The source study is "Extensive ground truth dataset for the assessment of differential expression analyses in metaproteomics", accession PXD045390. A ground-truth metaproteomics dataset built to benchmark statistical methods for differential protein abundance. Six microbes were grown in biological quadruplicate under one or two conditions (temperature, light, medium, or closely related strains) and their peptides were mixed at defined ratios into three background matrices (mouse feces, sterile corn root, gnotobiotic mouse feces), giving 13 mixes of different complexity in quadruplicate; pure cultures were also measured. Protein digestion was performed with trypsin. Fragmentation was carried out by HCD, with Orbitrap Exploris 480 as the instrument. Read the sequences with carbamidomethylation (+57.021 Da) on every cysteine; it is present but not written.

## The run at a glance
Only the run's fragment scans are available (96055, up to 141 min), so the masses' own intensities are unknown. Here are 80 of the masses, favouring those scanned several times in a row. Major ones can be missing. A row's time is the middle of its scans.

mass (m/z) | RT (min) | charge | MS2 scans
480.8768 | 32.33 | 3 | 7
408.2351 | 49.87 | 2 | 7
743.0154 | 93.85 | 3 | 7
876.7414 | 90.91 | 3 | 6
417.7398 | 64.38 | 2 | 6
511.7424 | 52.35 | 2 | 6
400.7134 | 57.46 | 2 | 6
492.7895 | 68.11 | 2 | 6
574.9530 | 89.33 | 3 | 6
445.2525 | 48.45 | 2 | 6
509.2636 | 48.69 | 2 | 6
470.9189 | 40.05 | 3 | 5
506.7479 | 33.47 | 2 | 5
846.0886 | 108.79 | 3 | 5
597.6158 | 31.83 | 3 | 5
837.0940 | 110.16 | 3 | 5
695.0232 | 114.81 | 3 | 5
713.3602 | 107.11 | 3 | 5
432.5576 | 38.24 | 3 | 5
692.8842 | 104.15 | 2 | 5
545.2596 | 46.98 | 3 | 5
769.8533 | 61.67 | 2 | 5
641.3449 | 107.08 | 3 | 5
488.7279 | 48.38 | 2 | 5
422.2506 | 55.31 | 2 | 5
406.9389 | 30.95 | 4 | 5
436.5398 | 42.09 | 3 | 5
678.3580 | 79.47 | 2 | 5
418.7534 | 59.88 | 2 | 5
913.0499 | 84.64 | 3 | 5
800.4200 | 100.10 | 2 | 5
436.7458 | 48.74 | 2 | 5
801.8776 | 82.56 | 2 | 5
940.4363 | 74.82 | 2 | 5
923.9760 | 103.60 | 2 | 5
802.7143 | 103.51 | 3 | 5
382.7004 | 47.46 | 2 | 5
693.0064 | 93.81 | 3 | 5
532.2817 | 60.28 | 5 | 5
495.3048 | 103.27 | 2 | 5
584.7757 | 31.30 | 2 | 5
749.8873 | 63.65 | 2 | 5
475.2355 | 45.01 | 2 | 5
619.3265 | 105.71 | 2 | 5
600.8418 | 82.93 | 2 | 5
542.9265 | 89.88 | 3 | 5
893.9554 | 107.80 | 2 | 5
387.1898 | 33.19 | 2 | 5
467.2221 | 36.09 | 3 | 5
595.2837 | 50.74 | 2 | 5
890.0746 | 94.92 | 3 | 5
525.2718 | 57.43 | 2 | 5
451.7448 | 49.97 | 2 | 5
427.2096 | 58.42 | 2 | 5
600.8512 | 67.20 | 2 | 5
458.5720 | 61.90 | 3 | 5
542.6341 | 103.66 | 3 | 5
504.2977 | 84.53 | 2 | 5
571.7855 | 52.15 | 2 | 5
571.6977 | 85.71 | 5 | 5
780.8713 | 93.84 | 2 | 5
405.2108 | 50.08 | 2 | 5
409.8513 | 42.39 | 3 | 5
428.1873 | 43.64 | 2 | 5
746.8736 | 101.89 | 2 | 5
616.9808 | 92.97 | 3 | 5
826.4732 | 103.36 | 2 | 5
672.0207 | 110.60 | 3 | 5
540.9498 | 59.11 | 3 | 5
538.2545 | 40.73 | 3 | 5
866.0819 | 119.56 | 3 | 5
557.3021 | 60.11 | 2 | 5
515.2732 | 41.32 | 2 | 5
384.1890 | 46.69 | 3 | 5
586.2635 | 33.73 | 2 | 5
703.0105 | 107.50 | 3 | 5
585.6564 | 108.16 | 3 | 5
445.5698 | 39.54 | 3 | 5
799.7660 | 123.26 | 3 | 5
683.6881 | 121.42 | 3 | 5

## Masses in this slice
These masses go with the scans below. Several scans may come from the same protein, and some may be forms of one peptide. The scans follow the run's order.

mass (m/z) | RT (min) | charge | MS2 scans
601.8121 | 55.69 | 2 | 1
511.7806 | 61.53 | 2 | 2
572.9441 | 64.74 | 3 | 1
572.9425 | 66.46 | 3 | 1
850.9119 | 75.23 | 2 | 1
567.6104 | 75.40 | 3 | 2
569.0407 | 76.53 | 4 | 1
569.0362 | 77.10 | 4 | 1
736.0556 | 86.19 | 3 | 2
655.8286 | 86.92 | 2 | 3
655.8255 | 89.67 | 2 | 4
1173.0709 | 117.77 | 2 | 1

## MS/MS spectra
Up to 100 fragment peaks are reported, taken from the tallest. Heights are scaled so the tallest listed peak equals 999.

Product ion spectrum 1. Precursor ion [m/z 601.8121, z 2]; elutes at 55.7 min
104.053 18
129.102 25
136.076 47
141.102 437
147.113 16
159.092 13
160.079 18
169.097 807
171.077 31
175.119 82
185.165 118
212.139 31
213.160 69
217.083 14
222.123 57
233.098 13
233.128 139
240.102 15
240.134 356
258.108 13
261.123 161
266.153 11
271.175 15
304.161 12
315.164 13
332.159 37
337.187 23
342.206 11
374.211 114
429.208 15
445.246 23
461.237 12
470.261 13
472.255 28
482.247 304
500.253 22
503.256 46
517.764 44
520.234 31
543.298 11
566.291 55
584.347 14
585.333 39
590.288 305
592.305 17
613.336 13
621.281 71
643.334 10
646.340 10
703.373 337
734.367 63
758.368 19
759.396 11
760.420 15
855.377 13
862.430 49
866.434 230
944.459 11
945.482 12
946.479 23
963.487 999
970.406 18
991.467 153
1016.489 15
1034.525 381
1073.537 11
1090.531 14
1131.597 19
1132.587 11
ID: APAPYLSEAQR 0.99
From: Pyruvate carboxylase (RL4638, Q1MAB7, Rhizobium johnstonii)
Peak assignments: 175.119 = y1; 374.211 = y3; 503.256 = y4; 590.288 = y5; 703.373 = y6; 866.434 = y7; 963.487 = y8; 482.247 = y8^2; 1034.525 = y9; 517.764 = y9^2; 566.291 = y10^2; 169.097 = b2; 240.134 = b3; 337.187 = b4; 500.253 = b5; 613.336 = b6; 945.482 = y8-H2O; 222.123 = b3-H2O; 141.102 = a2; 212.139 = a3; 472.255 = a5; 217.083 = int(SE); 233.128 = int(PY-CO); 261.123 = int(PY); 332.159 = int(APY); 445.246 = int(APYL); 461.237 = int(PYLS); 136.076 = Imm-Y
Likely also present: LVEQLTSEER, 2+, precursor 602.31. Ions: 213.160 = b2; 304.161 = y2; 470.261 = b4; 520.234 = y4; 621.281 = y5; 734.367 = y6; 862.430 = y7; 991.467 = y8; 1090.531 = y9

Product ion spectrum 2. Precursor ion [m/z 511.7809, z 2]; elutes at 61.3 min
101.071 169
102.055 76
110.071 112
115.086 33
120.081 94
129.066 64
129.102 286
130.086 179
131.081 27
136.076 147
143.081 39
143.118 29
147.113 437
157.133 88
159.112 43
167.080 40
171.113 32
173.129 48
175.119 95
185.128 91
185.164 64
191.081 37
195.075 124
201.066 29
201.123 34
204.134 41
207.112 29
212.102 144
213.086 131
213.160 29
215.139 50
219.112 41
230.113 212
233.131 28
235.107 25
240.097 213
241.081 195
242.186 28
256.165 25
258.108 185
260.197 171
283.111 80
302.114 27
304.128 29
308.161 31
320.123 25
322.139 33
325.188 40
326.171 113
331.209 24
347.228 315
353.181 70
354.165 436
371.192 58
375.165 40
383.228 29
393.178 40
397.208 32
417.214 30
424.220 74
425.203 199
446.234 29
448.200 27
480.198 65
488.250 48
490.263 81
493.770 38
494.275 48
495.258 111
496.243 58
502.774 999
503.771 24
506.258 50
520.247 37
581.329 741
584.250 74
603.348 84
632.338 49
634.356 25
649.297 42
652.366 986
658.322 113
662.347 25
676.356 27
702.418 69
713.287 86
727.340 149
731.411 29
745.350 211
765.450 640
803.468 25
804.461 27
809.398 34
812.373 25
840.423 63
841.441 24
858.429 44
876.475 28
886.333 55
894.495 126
ID: QELAAYSLK 0.99
From: Pyruvate carboxylase (RL4638, Q1MAB7, Rhizobium johnstonii)
Peak assignments: 147.113 = y1; 260.197 = y2; 347.228 = y3; 581.329 = y5; 652.366 = y6; 765.450 = y7; 383.228 = y7^2; 894.495 = y8; 258.108 = b2; 371.192 = b3; 129.102 = y1-H2O; 130.086 = y1-NH3; 242.186 = y2-H2O; 634.356 = y6-H2O; 876.475 = y8-H2O; 240.097 = b2-H2O; 241.081 = b2-NH3; 353.181 = b3-H2O; 354.165 = b3-NH3; 424.220 = b4-H2O; 425.203 = b4-NH3; 495.258 = b5-H2O; 496.243 = b5-NH3; 658.322 = b6-H2O; 745.350 = b7-H2O; 858.429 = b8-H2O; 101.071 = a1; 230.113 = a2; 502.774 = p-H2O^2; 115.086 = int(AA-CO); 143.081 = int(AA); 157.133 = int(LA-CO); 173.129 = int(SL-CO); 185.128 = int(LA); 201.123 = int(SL); 207.112 = int(AY-CO); 235.107 = int(AY); 256.165 = int(LAA); 304.128 = int(AYS-H2O); 322.139 = int(AYS); 393.178 = int(AAYS); 102.055 = Imm-E; 136.076 = Imm-Y

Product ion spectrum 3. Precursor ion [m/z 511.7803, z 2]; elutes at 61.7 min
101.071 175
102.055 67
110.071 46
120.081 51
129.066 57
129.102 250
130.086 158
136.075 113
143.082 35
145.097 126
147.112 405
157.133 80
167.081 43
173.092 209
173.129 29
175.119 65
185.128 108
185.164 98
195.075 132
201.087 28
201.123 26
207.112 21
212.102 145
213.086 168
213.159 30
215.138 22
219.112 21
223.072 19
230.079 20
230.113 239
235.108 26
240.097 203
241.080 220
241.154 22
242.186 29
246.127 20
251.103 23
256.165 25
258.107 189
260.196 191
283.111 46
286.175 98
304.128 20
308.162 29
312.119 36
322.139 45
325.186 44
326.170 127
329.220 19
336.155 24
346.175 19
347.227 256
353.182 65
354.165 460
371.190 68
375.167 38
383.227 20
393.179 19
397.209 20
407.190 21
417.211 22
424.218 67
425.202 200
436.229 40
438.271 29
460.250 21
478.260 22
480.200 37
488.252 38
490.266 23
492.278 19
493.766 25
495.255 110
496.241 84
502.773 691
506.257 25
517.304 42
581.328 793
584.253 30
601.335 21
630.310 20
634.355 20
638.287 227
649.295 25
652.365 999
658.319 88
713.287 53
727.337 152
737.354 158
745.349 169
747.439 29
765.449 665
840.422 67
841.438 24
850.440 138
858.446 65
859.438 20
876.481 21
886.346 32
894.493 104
Same precursor as scan 2 and at about the same time. The peaks in common include scan 2's y1, y2, y3, y5, y6, y7, y7^2 and y8.
ID: QELAAYSLK 0.99
From: Pyruvate carboxylase (RL4638, Q1MAB7, Rhizobium johnstonii)
Peak assignments: 147.112 = y1; 260.196 = y2; 347.227 = y3; 581.328 = y5; 652.365 = y6; 765.449 = y7; 383.227 = y7^2; 894.493 = y8; 258.107 = b2; 371.190 = b3; 129.102 = y1-H2O; 130.086 = y1-NH3; 242.186 = y2-H2O; 329.220 = y3-H2O; 492.278 = y4-H2O; 634.355 = y6-H2O; 747.439 = y7-H2O; 876.481 = y8-H2O; 240.097 = b2-H2O; 241.080 = b2-NH3; 353.182 = b3-H2O; 354.165 = b3-NH3; 424.218 = b4-H2O; 425.202 = b4-NH3; 495.255 = b5-H2O; 496.241 = b5-NH3; 658.319 = b6-H2O; 745.349 = b7-H2O; 101.071 = a1; 230.113 = a2; 502.773 = p-H2O^2; 143.082 = int(AA); 157.133 = int(LA-CO); 173.129 = int(SL-CO); 185.128 = int(LA); 201.123 = int(SL); 207.112 = int(AY-CO); 235.108 = int(AY); 251.103 = int(YS); 256.165 = int(LAA); 304.128 = int(AYS-H2O); 322.139 = int(AYS); 102.055 = Imm-E; 136.075 = Imm-Y

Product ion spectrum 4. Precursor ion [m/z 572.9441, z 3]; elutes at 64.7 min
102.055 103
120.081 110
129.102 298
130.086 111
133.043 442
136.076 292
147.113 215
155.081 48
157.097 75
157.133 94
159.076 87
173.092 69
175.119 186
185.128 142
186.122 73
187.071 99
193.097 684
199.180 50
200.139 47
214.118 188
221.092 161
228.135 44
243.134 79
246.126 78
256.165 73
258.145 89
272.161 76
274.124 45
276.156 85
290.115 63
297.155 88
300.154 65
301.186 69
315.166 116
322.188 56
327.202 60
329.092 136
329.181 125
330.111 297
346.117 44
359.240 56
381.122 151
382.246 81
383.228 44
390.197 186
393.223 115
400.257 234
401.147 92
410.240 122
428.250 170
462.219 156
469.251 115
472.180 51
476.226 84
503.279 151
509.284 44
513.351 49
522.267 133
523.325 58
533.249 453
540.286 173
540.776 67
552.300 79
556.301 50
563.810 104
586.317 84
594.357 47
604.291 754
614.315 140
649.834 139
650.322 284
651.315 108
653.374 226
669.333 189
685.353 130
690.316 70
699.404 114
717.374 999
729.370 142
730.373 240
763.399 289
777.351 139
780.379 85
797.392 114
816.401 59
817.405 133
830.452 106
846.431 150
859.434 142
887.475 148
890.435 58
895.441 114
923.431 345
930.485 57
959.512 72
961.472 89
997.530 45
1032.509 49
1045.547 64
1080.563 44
ID: EAM(ox)AAFGKDEVYLEK 0.99
From: Pyruvate carboxylase (RL4638, Q1MAB7, Rhizobium johnstonii)
Peak assignments: 147.113 = y1; 276.156 = y2; 552.300 = y4; 895.441 = y7; 1080.563 = y9; 540.776 = y9^2; 614.315 = y10^2; 649.834 = y11^2; 685.353 = y12^2; 129.102 = y1-H2O; 130.086 = y1-NH3; 258.145 = y2-H2O; 330.111 = b3-H2O; 401.147 = b4-H2O; 472.180 = b5-H2O; 777.351 = b14-NH3^2; 102.055 = a1; 173.092 = a2; 120.081 = Imm-F; 136.076 = Imm-Y
Likely also present: VGTGIIAGGPM(ox)R, 2+, precursor 572.81. Ions: 157.097 = b2; 175.119 = y1; 315.166 = b4; 428.250 = b5; 476.226 = y4; 533.249 = y5; 604.291 = y6; 717.374 = y7; 830.452 = y8; 887.475 = y9; 1045.547 = y11

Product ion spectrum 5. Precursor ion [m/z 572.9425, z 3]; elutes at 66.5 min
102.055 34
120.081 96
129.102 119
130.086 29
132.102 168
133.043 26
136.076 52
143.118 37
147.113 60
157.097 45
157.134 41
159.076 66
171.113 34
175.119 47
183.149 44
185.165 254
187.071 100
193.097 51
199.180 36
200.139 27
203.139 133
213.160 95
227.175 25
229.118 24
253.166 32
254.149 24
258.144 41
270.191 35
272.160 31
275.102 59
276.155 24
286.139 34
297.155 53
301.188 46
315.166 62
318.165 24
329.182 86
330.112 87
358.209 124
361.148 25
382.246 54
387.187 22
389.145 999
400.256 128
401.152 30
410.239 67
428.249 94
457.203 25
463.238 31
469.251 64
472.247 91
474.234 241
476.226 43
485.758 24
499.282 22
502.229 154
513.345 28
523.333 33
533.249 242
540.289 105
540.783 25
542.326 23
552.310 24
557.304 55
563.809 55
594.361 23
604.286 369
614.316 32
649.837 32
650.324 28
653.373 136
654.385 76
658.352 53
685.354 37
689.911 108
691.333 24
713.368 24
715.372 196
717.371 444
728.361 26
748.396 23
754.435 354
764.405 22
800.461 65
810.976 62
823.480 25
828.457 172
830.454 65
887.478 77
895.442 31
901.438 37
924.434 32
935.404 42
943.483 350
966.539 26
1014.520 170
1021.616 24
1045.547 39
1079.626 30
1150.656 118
The same precursor as scan 4, but 2 min later. Shared peaks include scan 4's y1, y2, y7, y9^2, y10^2, y11^2 and y12^2.
ID: EAM(ox)AAFGKDEVYLEK 0.90
From: Pyruvate carboxylase (RL4638, Q1MAB7, Rhizobium johnstonii)
Peak assignments: 147.113 = y1; 276.155 = y2; 895.442 = y7; 540.783 = y9^2; 614.316 = y10^2; 649.837 = y11^2; 685.354 = y12^2; 129.102 = y1-H2O; 130.086 = y1-NH3; 258.144 = y2-H2O; 330.112 = b3-H2O; 401.152 = b4-H2O; 102.055 = a1; 120.081 = Imm-F; 136.076 = Imm-Y
Likely also present: IRTGETGIDAI, 2+, precursor 573.31. Ions: 132.102 = y1; 203.139 = y2; 270.191 = b2; 318.165 = y3; 557.304 = b5; 658.352 = b6; 715.372 = b7; 828.457 = b8; 943.483 = b9; 1014.520 = b10

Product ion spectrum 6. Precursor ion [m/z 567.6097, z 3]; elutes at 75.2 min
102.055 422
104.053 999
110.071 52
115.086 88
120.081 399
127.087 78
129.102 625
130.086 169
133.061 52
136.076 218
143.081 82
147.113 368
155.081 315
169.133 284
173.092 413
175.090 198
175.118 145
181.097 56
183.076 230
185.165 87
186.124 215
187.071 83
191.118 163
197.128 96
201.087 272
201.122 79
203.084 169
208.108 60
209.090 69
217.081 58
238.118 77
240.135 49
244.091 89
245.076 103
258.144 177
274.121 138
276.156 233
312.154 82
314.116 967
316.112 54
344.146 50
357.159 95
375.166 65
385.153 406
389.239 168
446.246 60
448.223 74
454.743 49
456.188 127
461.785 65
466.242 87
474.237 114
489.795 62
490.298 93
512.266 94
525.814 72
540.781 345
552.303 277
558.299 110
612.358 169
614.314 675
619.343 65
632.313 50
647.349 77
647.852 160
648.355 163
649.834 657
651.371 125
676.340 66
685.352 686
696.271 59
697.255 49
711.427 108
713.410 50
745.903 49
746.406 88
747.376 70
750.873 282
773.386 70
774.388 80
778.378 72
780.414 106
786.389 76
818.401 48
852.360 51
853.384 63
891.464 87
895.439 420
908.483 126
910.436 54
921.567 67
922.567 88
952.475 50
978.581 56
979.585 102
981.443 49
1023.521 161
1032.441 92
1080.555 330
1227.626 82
Compared with scan 5, the neutral mass is about 16.00 Da lighter. Shared peaks include that scan's y1, y2, y7, y9^2, y10^2, y11^2 and y12^2.
ID: EAMAAFGKDEVYLEK 0.99
From: Pyruvate carboxylase (RL4638, Q1MAB7, Rhizobium johnstonii)
Peak assignments: 147.113 = y1; 276.156 = y2; 389.239 = y3; 552.303 = y4; 651.371 = y5; 780.414 = y6; 895.439 = y7; 448.223 = y7^2; 512.266 = y8^2; 1080.555 = y9; 540.781 = y9^2; 1227.626 = y10; 614.314 = y10^2; 649.834 = y11^2; 685.352 = y12^2; 750.873 = y13^2; 786.389 = y14^2; 201.087 = b2; 129.102 = y1-H2O; 130.086 = y1-NH3; 258.144 = y2-H2O; 183.076 = b2-H2O; 314.116 = b3-H2O; 385.153 = b4-H2O; 456.188 = b5-H2O; 1032.441 = b10-H2O; 102.055 = a1; 173.092 = a2; 115.086 = int(AA-CO); 143.081 = int(AA); 175.090 = int(AM-CO); 186.124 = int(GK); 203.084 = int(AM); 217.081 = int(DE-CO); 245.076 = int(DE); 274.121 = int(AMA); 344.146 = int(DEV); 104.053 = Imm-M; 120.081 = Imm-F; 136.076 = Imm-Y
Likely also present: IM(ox)NVIGEPVDEAGPLVTAHKR, 4+, precursor 566.30. Ions: 175.118 = y1; 375.166 = b3; 474.237 = b4; 612.358 = y5; 711.427 = y6; 773.386 = b7; 921.567 = y8; 978.581 = y9

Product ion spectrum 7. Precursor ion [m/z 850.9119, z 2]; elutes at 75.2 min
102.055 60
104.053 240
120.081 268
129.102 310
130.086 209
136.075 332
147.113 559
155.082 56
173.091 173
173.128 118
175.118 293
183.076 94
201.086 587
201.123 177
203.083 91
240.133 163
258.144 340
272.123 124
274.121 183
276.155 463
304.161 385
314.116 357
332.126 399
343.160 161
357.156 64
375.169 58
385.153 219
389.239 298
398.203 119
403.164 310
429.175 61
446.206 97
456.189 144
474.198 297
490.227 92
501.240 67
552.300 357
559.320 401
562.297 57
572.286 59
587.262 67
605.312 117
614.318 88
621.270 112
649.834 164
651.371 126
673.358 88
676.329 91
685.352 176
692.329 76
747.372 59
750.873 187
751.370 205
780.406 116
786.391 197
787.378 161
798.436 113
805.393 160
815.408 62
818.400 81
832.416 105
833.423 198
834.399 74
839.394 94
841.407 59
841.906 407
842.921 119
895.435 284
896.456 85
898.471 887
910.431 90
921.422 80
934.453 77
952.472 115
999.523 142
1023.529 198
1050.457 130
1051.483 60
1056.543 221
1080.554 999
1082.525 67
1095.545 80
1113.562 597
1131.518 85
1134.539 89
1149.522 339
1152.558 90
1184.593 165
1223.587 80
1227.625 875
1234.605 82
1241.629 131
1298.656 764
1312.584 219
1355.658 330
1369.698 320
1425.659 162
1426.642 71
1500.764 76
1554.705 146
Same neutral mass as scan 6, at another charge and at about the same time. Recurring here: scan 6's y7, y9, y10, y10^2, y11^2, y12^2, y13^2 and y14^2.
ID: EAMAAFGKDEVYLEK 0.99
From: Pyruvate carboxylase (RL4638, Q1MAB7, Rhizobium johnstonii)
Peak assignments: 147.113 = y1; 276.155 = y2; 389.239 = y3; 552.300 = y4; 651.371 = y5; 780.406 = y6; 895.435 = y7; 1023.529 = y8; 1080.554 = y9; 1227.625 = y10; 614.318 = y10^2; 1298.656 = y11; 649.834 = y11^2; 1369.698 = y12; 685.352 = y12^2; 750.873 = y13^2; 786.391 = y14^2; 201.086 = b2; 332.126 = b3; 403.164 = b4; 474.198 = b5; 621.270 = b6; 921.422 = b9; 1050.457 = b10; 1149.522 = b11; 1312.584 = b12; 1425.659 = b13; 1554.705 = b14; 129.102 = y1-H2O; 130.086 = y1-NH3; 258.144 = y2-H2O; 605.312 = y10-H2O^2; 183.076 = b2-H2O; 314.116 = b3-H2O; 385.153 = b4-H2O; 456.189 = b5-H2O; 1131.518 = b11-H2O; 102.055 = a1; 173.091 = a2; 375.169 = a4; 446.206 = a5; 841.906 = p-H2O^2; 203.083 = int(AM); 274.121 = int(AMA); 104.053 = Imm-M; 120.081 = Imm-F; 136.075 = Imm-Y; 751.370 = y13^2 isotope

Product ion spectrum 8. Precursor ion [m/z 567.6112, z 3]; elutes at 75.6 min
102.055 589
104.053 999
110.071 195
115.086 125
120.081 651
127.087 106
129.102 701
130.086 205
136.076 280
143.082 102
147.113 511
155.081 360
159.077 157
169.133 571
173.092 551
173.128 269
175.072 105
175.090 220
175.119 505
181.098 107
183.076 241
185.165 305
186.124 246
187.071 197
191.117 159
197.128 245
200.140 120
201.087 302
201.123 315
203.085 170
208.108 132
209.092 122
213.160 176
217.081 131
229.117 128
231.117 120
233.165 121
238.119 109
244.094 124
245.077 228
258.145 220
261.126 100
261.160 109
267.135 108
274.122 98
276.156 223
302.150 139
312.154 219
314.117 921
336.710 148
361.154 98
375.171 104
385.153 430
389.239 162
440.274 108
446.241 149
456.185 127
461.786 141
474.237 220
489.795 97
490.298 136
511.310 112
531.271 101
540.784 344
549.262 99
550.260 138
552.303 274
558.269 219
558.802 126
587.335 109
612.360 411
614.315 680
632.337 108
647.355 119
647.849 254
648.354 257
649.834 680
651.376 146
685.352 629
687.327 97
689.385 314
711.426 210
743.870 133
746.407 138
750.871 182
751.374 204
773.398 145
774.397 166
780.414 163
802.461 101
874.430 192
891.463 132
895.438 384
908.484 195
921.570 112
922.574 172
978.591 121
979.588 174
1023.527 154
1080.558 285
Same neutral mass as scan 7, in a different charge state and at about the same time. The peaks in common include that scan's y6, y7, y8, y9, y10^2, y11^2, y12^2 and y13^2.
ID: EAMAAFGKDEVYLEK 0.99
From: Pyruvate carboxylase (RL4638, Q1MAB7, Rhizobium johnstonii)
Peak assignments: 147.113 = y1; 276.156 = y2; 389.239 = y3; 552.303 = y4; 651.376 = y5; 780.414 = y6; 895.438 = y7; 1023.527 = y8; 1080.558 = y9; 540.784 = y9^2; 614.315 = y10^2; 649.834 = y11^2; 685.352 = y12^2; 750.871 = y13^2; 201.087 = b2; 129.102 = y1-H2O; 130.086 = y1-NH3; 258.145 = y2-H2O; 183.076 = b2-H2O; 314.117 = b3-H2O; 385.153 = b4-H2O; 456.185 = b5-H2O; 102.055 = a1; 173.092 = a2; 115.086 = int(AA-CO); 143.082 = int(AA); 175.090 = int(AM-CO); 186.124 = int(GK); 201.123 = int(EV-CO); 203.085 = int(AM); 217.081 = int(DE-CO); 229.117 = int(EV); 245.077 = int(DE); 274.122 = int(AMA); 104.053 = Imm-M; 120.081 = Imm-F; 136.076 = Imm-Y; 751.374 = y13^2 isotope
Likely also present: IM(ox)NVIGEPVDEAGPLVTAHKR, 4+, precursor 566.30. Ions: 175.119 = y1; 261.126 = b2; 375.171 = b3; 440.274 = y3; 474.237 = b4; 511.310 = y4; 612.360 = y5; 711.426 = y6

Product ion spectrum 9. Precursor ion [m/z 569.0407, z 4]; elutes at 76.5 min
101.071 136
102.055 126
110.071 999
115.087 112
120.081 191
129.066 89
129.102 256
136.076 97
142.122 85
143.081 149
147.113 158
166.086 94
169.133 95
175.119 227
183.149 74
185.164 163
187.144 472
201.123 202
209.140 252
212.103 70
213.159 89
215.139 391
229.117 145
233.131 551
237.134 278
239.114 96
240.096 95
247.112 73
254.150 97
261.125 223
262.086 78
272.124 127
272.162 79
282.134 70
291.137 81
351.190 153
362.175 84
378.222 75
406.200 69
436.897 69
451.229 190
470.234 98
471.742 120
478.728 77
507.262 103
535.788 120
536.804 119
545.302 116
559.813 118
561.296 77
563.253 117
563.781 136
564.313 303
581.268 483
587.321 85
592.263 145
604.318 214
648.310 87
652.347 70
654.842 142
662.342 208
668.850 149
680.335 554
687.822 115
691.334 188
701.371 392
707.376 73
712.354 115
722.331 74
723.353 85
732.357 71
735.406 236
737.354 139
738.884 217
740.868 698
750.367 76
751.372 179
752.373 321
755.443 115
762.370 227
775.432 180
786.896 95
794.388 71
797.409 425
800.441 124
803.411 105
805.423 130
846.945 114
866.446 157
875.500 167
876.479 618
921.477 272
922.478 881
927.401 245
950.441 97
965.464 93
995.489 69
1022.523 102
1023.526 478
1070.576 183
ID: HVESQVLGDTHGNVVHLFER 0.99
From: Pyruvate carboxylase (RL4638, Q1MAB7, Rhizobium johnstonii)
Peak assignments: 175.119 = y1; 451.229 = y3; 564.313 = y4; 701.371 = y5; 351.190 = y5^2; 800.441 = y6; 1070.576 = y9; 535.788 = y9^2; 604.318 = y10^2; 654.842 = y11^2; 436.897 = y11^3; 712.354 = y12^2; 740.868 = y13^2; 797.409 = y14^2; 846.945 = y15^2; 237.134 = b2; 581.268 = b5; 291.137 = b5^2; 680.335 = b6; 965.464 = b9; 687.822 = b13^2; 737.354 = b14^2; 786.896 = b15^2; 732.357 = y13-NH3^2; 563.253 = b5-H2O; 282.134 = b5-H2O^2; 209.140 = a2; 101.071 = Imm-Q; 102.055 = Imm-E; 110.071 = Imm-H; 120.081 = Imm-F

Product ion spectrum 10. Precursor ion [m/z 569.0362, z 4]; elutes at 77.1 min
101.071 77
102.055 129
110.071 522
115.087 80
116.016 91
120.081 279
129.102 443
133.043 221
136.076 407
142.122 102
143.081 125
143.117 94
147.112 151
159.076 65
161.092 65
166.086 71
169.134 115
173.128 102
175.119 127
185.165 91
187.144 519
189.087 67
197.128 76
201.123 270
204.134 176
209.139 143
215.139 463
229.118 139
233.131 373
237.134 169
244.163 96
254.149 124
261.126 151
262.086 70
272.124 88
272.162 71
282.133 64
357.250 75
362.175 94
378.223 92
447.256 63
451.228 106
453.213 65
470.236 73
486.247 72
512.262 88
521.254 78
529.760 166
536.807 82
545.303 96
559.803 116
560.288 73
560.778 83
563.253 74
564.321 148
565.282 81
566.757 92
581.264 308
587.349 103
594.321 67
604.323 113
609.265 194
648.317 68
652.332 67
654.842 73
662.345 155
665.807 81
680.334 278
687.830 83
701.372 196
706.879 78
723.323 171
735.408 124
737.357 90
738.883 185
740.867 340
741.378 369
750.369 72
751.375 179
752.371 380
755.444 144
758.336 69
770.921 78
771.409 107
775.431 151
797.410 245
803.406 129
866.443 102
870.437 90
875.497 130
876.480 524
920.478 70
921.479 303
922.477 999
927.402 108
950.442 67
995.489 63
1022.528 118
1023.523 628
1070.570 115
Same precursor as scan 9. Recurring here: that scan's y1, y3, y5, y9, y10^2, y11^2, y13^2 and y14^2.
ID: HVESQVLGDTHGNVVHLFER 0.90
From: Pyruvate carboxylase (RL4638, Q1MAB7, Rhizobium johnstonii)
Peak assignments: 175.119 = y1; 451.228 = y3; 701.372 = y5; 1070.570 = y9; 604.323 = y10^2; 654.842 = y11^2; 740.867 = y13^2; 797.410 = y14^2; 237.134 = b2; 453.213 = b4; 581.264 = b5; 680.334 = b6; 687.830 = b13^2; 737.357 = b14^2; 563.253 = b5-H2O; 282.133 = b5-H2O^2; 209.139 = a2; 101.071 = Imm-Q; 102.055 = Imm-E; 110.071 = Imm-H; 120.081 = Imm-F

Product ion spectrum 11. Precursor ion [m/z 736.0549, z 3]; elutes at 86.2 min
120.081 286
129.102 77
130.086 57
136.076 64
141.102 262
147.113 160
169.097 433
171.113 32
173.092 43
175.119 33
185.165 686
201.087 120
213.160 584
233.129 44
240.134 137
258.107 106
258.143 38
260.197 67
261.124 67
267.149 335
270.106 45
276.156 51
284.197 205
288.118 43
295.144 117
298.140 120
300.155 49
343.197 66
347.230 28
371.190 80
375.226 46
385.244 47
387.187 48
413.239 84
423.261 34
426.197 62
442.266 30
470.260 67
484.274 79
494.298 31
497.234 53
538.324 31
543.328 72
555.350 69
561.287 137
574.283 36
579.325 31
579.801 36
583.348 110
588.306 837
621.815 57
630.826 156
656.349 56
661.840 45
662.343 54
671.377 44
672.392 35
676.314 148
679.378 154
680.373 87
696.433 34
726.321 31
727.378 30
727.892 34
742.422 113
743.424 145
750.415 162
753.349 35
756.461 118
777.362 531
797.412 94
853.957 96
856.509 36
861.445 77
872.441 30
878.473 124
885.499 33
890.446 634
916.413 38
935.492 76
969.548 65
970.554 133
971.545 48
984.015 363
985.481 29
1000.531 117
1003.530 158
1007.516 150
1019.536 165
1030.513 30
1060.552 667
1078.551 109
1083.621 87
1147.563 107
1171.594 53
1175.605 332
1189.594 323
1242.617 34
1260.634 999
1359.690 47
Against scan 1, this peptide measures about 1003.53 Da heavier. The peaks in common include scan 1's b2 and b3. Moved by the same mass, divided by the ion's charge: scan 1's y8^2 to 984.015 (y17^2 here), y9^2 to 1019.536 (y18^2 here).
ID: APAPYLSEAQRQELAAYSLK 0.90
From: Pyruvate carboxylase (RL4638, Q1MAB7, Rhizobium johnstonii)
Peak assignments: 147.113 = y1; 260.197 = y2; 347.230 = y3; 797.412 = y14^2; 853.957 = y15^2; 935.492 = y16^2; 984.015 = y17^2; 656.349 = y17^3; 1019.536 = y18^2; 169.097 = b2; 240.134 = b3; 129.102 = y1-H2O; 130.086 = y1-NH3; 680.373 = y12-H2O^2; 141.102 = a2; 136.076 = Imm-Y
Likely also present: LVAEGLLTDGEVEK, 2+, precursor 736.90. Ions: 213.160 = b2; 276.156 = y2; 284.197 = b3; 375.226 = y3; 413.239 = b4; 470.260 = b5; 561.287 = y5; 583.348 = b6; 676.314 = y6; 696.433 = b7; 777.362 = y7; 890.446 = y8; 1003.530 = y9; 1060.552 = y10; 1189.594 = y11; 1260.634 = y12

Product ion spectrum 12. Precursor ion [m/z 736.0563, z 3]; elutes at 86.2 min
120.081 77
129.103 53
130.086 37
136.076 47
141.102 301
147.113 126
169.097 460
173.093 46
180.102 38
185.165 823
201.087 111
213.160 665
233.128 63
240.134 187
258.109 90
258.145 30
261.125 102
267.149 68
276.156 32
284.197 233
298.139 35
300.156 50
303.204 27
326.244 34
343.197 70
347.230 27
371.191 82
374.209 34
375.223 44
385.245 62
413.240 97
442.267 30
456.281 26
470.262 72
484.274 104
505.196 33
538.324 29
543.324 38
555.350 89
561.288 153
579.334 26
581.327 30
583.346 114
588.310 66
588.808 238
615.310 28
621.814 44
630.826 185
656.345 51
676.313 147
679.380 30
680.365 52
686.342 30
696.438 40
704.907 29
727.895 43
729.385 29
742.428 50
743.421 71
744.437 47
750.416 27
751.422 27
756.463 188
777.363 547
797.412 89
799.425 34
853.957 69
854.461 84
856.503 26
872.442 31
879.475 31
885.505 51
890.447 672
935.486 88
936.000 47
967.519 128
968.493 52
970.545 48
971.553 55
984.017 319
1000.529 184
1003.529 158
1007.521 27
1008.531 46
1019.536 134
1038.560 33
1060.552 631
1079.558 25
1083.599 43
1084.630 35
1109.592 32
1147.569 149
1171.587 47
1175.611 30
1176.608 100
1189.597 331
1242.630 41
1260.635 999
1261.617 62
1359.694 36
The same precursor as scan 11 and at about the same time. Recurring here: that scan's y1, y3, y14^2, y15^2, y16^2, y17^2, y17^3 and y18^2.
ID: APAPYLSEAQRQELAAYSLK 0.90
From: Pyruvate carboxylase (RL4638, Q1MAB7, Rhizobium johnstonii)
Peak assignments: 147.113 = y1; 347.230 = y3; 581.327 = y5; 797.412 = y14^2; 853.957 = y15^2; 935.486 = y16^2; 984.017 = y17^2; 656.345 = y17^3; 1019.536 = y18^2; 169.097 = b2; 240.134 = b3; 129.103 = y1-H2O; 130.086 = y1-NH3; 141.102 = a2; 136.076 = Imm-Y; 854.461 = y15^2 isotope
Likely also present: LVAEGLLTDGEVEK, 2+, precursor 736.90. Ions: 213.160 = b2; 276.156 = y2; 284.197 = b3; 375.223 = y3; 413.240 = b4; 470.262 = b5; 561.288 = y5; 583.346 = b6; 676.313 = y6; 777.363 = y7; 890.447 = y8; 1003.529 = y9; 1060.552 = y10; 1189.597 = y11; 1260.635 = y12; 1359.694 = y13

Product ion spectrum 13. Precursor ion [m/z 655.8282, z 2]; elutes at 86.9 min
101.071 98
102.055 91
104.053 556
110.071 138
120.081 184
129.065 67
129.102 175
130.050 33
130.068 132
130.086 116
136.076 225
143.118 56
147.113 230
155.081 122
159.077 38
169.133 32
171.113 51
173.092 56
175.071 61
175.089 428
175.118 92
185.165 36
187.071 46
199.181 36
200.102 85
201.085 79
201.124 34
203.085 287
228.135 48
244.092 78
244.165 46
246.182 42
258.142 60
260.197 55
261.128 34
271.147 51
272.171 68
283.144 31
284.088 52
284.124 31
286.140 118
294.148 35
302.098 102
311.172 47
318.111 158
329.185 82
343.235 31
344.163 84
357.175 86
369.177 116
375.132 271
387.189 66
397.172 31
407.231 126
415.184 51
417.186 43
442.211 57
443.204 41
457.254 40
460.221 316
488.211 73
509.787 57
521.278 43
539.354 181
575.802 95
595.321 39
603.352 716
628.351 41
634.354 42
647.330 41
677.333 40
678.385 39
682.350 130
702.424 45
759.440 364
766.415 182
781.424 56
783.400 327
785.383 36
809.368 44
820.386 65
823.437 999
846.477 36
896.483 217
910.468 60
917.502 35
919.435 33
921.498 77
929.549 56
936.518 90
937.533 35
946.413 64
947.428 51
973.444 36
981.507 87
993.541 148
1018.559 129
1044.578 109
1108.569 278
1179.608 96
ID: MADGIGYPVM(ox)LK 0.99
From: Pyruvate carboxylase (RL4638, Q1MAB7, Rhizobium johnstonii)
Peak assignments: 147.113 = y1; 260.197 = y2; 407.231 = y3; 603.352 = y5; 766.415 = y6; 823.437 = y7; 936.518 = y8; 993.541 = y9; 1108.569 = y10; 1179.608 = y11; 203.085 = b2; 318.111 = b3; 375.132 = b4; 129.102 = y1-H2O; 130.086 = y1-NH3; 343.235 = y3-CH4SO; 539.354 = y5-CH4SO; 759.440 = y7-CH4SO; 929.549 = y9-CH4SO; 175.089 = a2; 143.118 = int(GI-CO); 159.077 = int(AD-CO); 171.113 = int(GI); 187.071 = int(AD); 228.135 = int(GIG); 244.092 = int(ADG); 261.128 = int(M(ox)L); 286.140 = int(DGI); 344.163 = int(PVM(ox)); 357.175 = int(ADGI); 104.053 = Imm-M; 136.076 = Imm-Y

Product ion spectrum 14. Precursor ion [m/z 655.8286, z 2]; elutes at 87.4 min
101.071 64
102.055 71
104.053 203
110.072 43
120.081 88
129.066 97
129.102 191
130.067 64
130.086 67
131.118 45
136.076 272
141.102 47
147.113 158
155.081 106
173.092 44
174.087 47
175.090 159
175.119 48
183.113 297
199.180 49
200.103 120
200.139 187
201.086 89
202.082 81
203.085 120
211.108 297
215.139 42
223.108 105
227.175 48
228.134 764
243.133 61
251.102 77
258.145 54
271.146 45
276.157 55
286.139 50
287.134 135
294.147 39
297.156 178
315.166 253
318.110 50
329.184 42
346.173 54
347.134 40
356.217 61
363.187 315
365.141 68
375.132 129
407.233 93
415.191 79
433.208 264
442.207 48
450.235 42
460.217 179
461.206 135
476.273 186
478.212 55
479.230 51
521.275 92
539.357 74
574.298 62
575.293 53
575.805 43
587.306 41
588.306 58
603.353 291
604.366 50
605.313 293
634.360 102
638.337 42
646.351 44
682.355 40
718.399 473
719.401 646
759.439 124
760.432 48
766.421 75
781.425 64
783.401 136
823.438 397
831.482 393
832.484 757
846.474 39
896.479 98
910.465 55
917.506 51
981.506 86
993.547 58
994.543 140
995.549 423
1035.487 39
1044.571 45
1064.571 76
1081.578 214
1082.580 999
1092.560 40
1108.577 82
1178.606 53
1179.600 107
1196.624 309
The same precursor as scan 13 and at about the same time. The peaks in common include that scan's y1, y3, y5, y6, y7, y9, y10 and y11.
ID: MADGIGYPVM(ox)LK 0.99
From: Pyruvate carboxylase (RL4638, Q1MAB7, Rhizobium johnstonii)
Peak assignments: 147.113 = y1; 407.233 = y3; 603.353 = y5; 766.421 = y6; 823.438 = y7; 993.547 = y9; 1108.577 = y10; 1179.600 = y11; 203.085 = b2; 318.110 = b3; 375.132 = b4; 129.102 = y1-H2O; 130.086 = y1-NH3; 539.357 = y5-CH4SO; 759.439 = y7-CH4SO; 1044.571 = y10-CH4SO; 175.090 = a2; 104.053 = Imm-M; 136.076 = Imm-Y
Likely also present: LNSYLIEISEK, 2+, precursor 654.86. Ions: 228.134 = b2; 276.157 = y2; 315.166 = b3; 363.187 = y3; 476.273 = y4; 605.313 = y5; 718.399 = y6; 831.482 = y7; 994.543 = y8; 1081.578 = y9

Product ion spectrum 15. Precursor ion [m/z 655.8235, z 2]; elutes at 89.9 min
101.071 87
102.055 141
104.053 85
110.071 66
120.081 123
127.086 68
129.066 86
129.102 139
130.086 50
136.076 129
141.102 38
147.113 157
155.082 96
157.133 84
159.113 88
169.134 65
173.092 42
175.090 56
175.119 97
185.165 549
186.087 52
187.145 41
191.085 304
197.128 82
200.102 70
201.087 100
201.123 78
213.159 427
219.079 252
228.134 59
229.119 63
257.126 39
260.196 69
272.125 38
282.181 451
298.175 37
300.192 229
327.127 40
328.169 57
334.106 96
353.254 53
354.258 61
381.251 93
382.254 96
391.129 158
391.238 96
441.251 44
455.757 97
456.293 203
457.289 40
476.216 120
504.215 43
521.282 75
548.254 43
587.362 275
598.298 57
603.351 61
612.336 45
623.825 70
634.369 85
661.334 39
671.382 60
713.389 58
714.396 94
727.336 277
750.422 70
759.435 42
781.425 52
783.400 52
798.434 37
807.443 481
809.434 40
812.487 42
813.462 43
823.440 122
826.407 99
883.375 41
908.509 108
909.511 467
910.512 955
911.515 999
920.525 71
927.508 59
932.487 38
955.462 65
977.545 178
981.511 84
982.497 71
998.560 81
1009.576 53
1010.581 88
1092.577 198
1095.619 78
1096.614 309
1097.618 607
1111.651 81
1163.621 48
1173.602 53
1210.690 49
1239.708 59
ID: M(ox)ADGIGYPVMLK 0.90
From: Pyruvate carboxylase (RL4638, Q1MAB7, Rhizobium johnstonii)
Peak assignments: 147.113 = y1; 260.196 = y2; 391.238 = y3; 587.362 = y5; 750.422 = y6; 807.443 = y7; 920.525 = y8; 977.545 = y9; 1092.577 = y10; 1163.621 = y11; 219.079 = b2; 334.106 = b3; 391.129 = b4; 504.215 = b5; 129.102 = y1-H2O; 130.086 = y1-NH3; 155.082 = b2-CH4SO; 327.127 = b4-CH4SO; 191.085 = a2; 476.216 = a5; 623.825 = p-CH4SO^2; 228.134 = int(GIG); 328.169 = int(PVM); 441.251 = int(PVML); 104.053 = Imm-M; 136.076 = Imm-Y

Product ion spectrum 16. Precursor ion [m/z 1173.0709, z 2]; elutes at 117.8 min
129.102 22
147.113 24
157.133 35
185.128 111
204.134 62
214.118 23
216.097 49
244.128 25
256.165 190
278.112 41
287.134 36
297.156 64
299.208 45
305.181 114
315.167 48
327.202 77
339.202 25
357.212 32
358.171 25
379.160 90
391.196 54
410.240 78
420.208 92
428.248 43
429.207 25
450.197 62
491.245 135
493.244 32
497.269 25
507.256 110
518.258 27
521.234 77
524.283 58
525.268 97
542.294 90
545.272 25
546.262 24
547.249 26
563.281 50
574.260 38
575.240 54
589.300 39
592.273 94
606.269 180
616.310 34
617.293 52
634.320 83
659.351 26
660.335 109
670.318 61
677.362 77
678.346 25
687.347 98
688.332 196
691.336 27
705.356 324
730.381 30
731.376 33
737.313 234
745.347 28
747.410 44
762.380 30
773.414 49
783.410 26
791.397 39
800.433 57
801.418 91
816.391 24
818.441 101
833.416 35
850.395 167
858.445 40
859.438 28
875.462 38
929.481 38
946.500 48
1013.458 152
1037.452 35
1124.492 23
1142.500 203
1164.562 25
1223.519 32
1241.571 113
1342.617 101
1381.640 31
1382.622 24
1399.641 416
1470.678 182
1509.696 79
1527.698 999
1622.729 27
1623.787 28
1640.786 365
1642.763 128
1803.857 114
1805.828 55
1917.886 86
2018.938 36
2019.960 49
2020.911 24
ID: IAAATNYIGAGTVEYLMDADTGK 0.99
From: Pyruvate carboxylase (RL4638, Q1MAB7, Rhizobium johnstonii)
Peak assignments: 147.113 = y1; 204.134 = y2; 305.181 = y3; 420.208 = y4; 491.245 = y5; 606.269 = y6; 737.313 = y7; 850.395 = y8; 1013.458 = y9; 1142.500 = y10; 1241.571 = y11; 1342.617 = y12; 1399.641 = y13; 1470.678 = y14; 1527.698 = y15; 1640.786 = y16; 1803.857 = y17; 1917.886 = y18; 2018.938 = y19; 185.128 = b2; 256.165 = b3; 327.202 = b4; 428.248 = b5; 542.294 = b6; 705.356 = b7; 818.441 = b8; 875.462 = b9; 946.500 = b10; 129.102 = y1-H2O; 1124.492 = y10-H2O; 1381.640 = y13-H2O; 1382.622 = y13-NH3; 1509.696 = y15-H2O; 410.240 = b5-H2O; 524.283 = b6-H2O; 525.268 = b6-NH3; 687.347 = b7-H2O; 688.332 = b7-NH3; 800.433 = b8-H2O; 801.418 = b8-NH3; 157.133 = a2; 299.208 = a4; 677.362 = a7; 1164.562 = p-NH3^2; 214.118 = int(AAA); 216.097 = int(TN); 244.128 = int(AAT); 278.112 = int(NY); 287.134 = int(ATN); 315.167 = int(AAAT); 358.171 = int(AATN); 379.160 = int(TNY); 391.196 = int(NYI); 450.197 = int(ATNY)

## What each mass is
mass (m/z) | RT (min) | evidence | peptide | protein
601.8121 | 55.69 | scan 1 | APAPYLSEAQR | Pyruvate carboxylase (Q1MAB7)
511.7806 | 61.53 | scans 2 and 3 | QELAAYSLK | Pyruvate carboxylase (Q1MAB7)
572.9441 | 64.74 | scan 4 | EAM(ox)AAFGKDEVYLEK | Pyruvate carboxylase (Q1MAB7)
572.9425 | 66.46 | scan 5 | EAM(ox)AAFGKDEVYLEK | Pyruvate carboxylase (Q1MAB7)
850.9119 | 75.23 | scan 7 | EAMAAFGKDEVYLEK | Pyruvate carboxylase (Q1MAB7)
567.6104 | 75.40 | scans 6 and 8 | EAMAAFGKDEVYLEK | Pyruvate carboxylase (Q1MAB7)
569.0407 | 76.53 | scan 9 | HVESQVLGDTHGNVVHLFER | Pyruvate carboxylase (Q1MAB7)
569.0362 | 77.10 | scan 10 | HVESQVLGDTHGNVVHLFER | Pyruvate carboxylase (Q1MAB7)
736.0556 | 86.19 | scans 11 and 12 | APAPYLSEAQRQELAAYSLK | Pyruvate carboxylase (Q1MAB7)
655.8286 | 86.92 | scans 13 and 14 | MADGIGYPVM(ox)LK | Pyruvate carboxylase (Q1MAB7)
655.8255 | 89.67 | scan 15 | M(ox)ADGIGYPVMLK | Pyruvate carboxylase (Q1MAB7)
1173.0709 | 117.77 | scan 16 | IAAATNYIGAGTVEYLMDADTGK | Pyruvate carboxylase (Q1MAB7)

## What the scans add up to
- Scans 1, 2, 3, 4, 5, 6, 7, 8, 9, 10, 11, 12, 13, 14, 15 and 16: 7 peptides of Pyruvate carboxylase (RL4638, Q1MAB7, Rhizobium johnstonii). These scans cover residues 155-166, 195-209, 216-235 and 250-292 of its 1154 residues.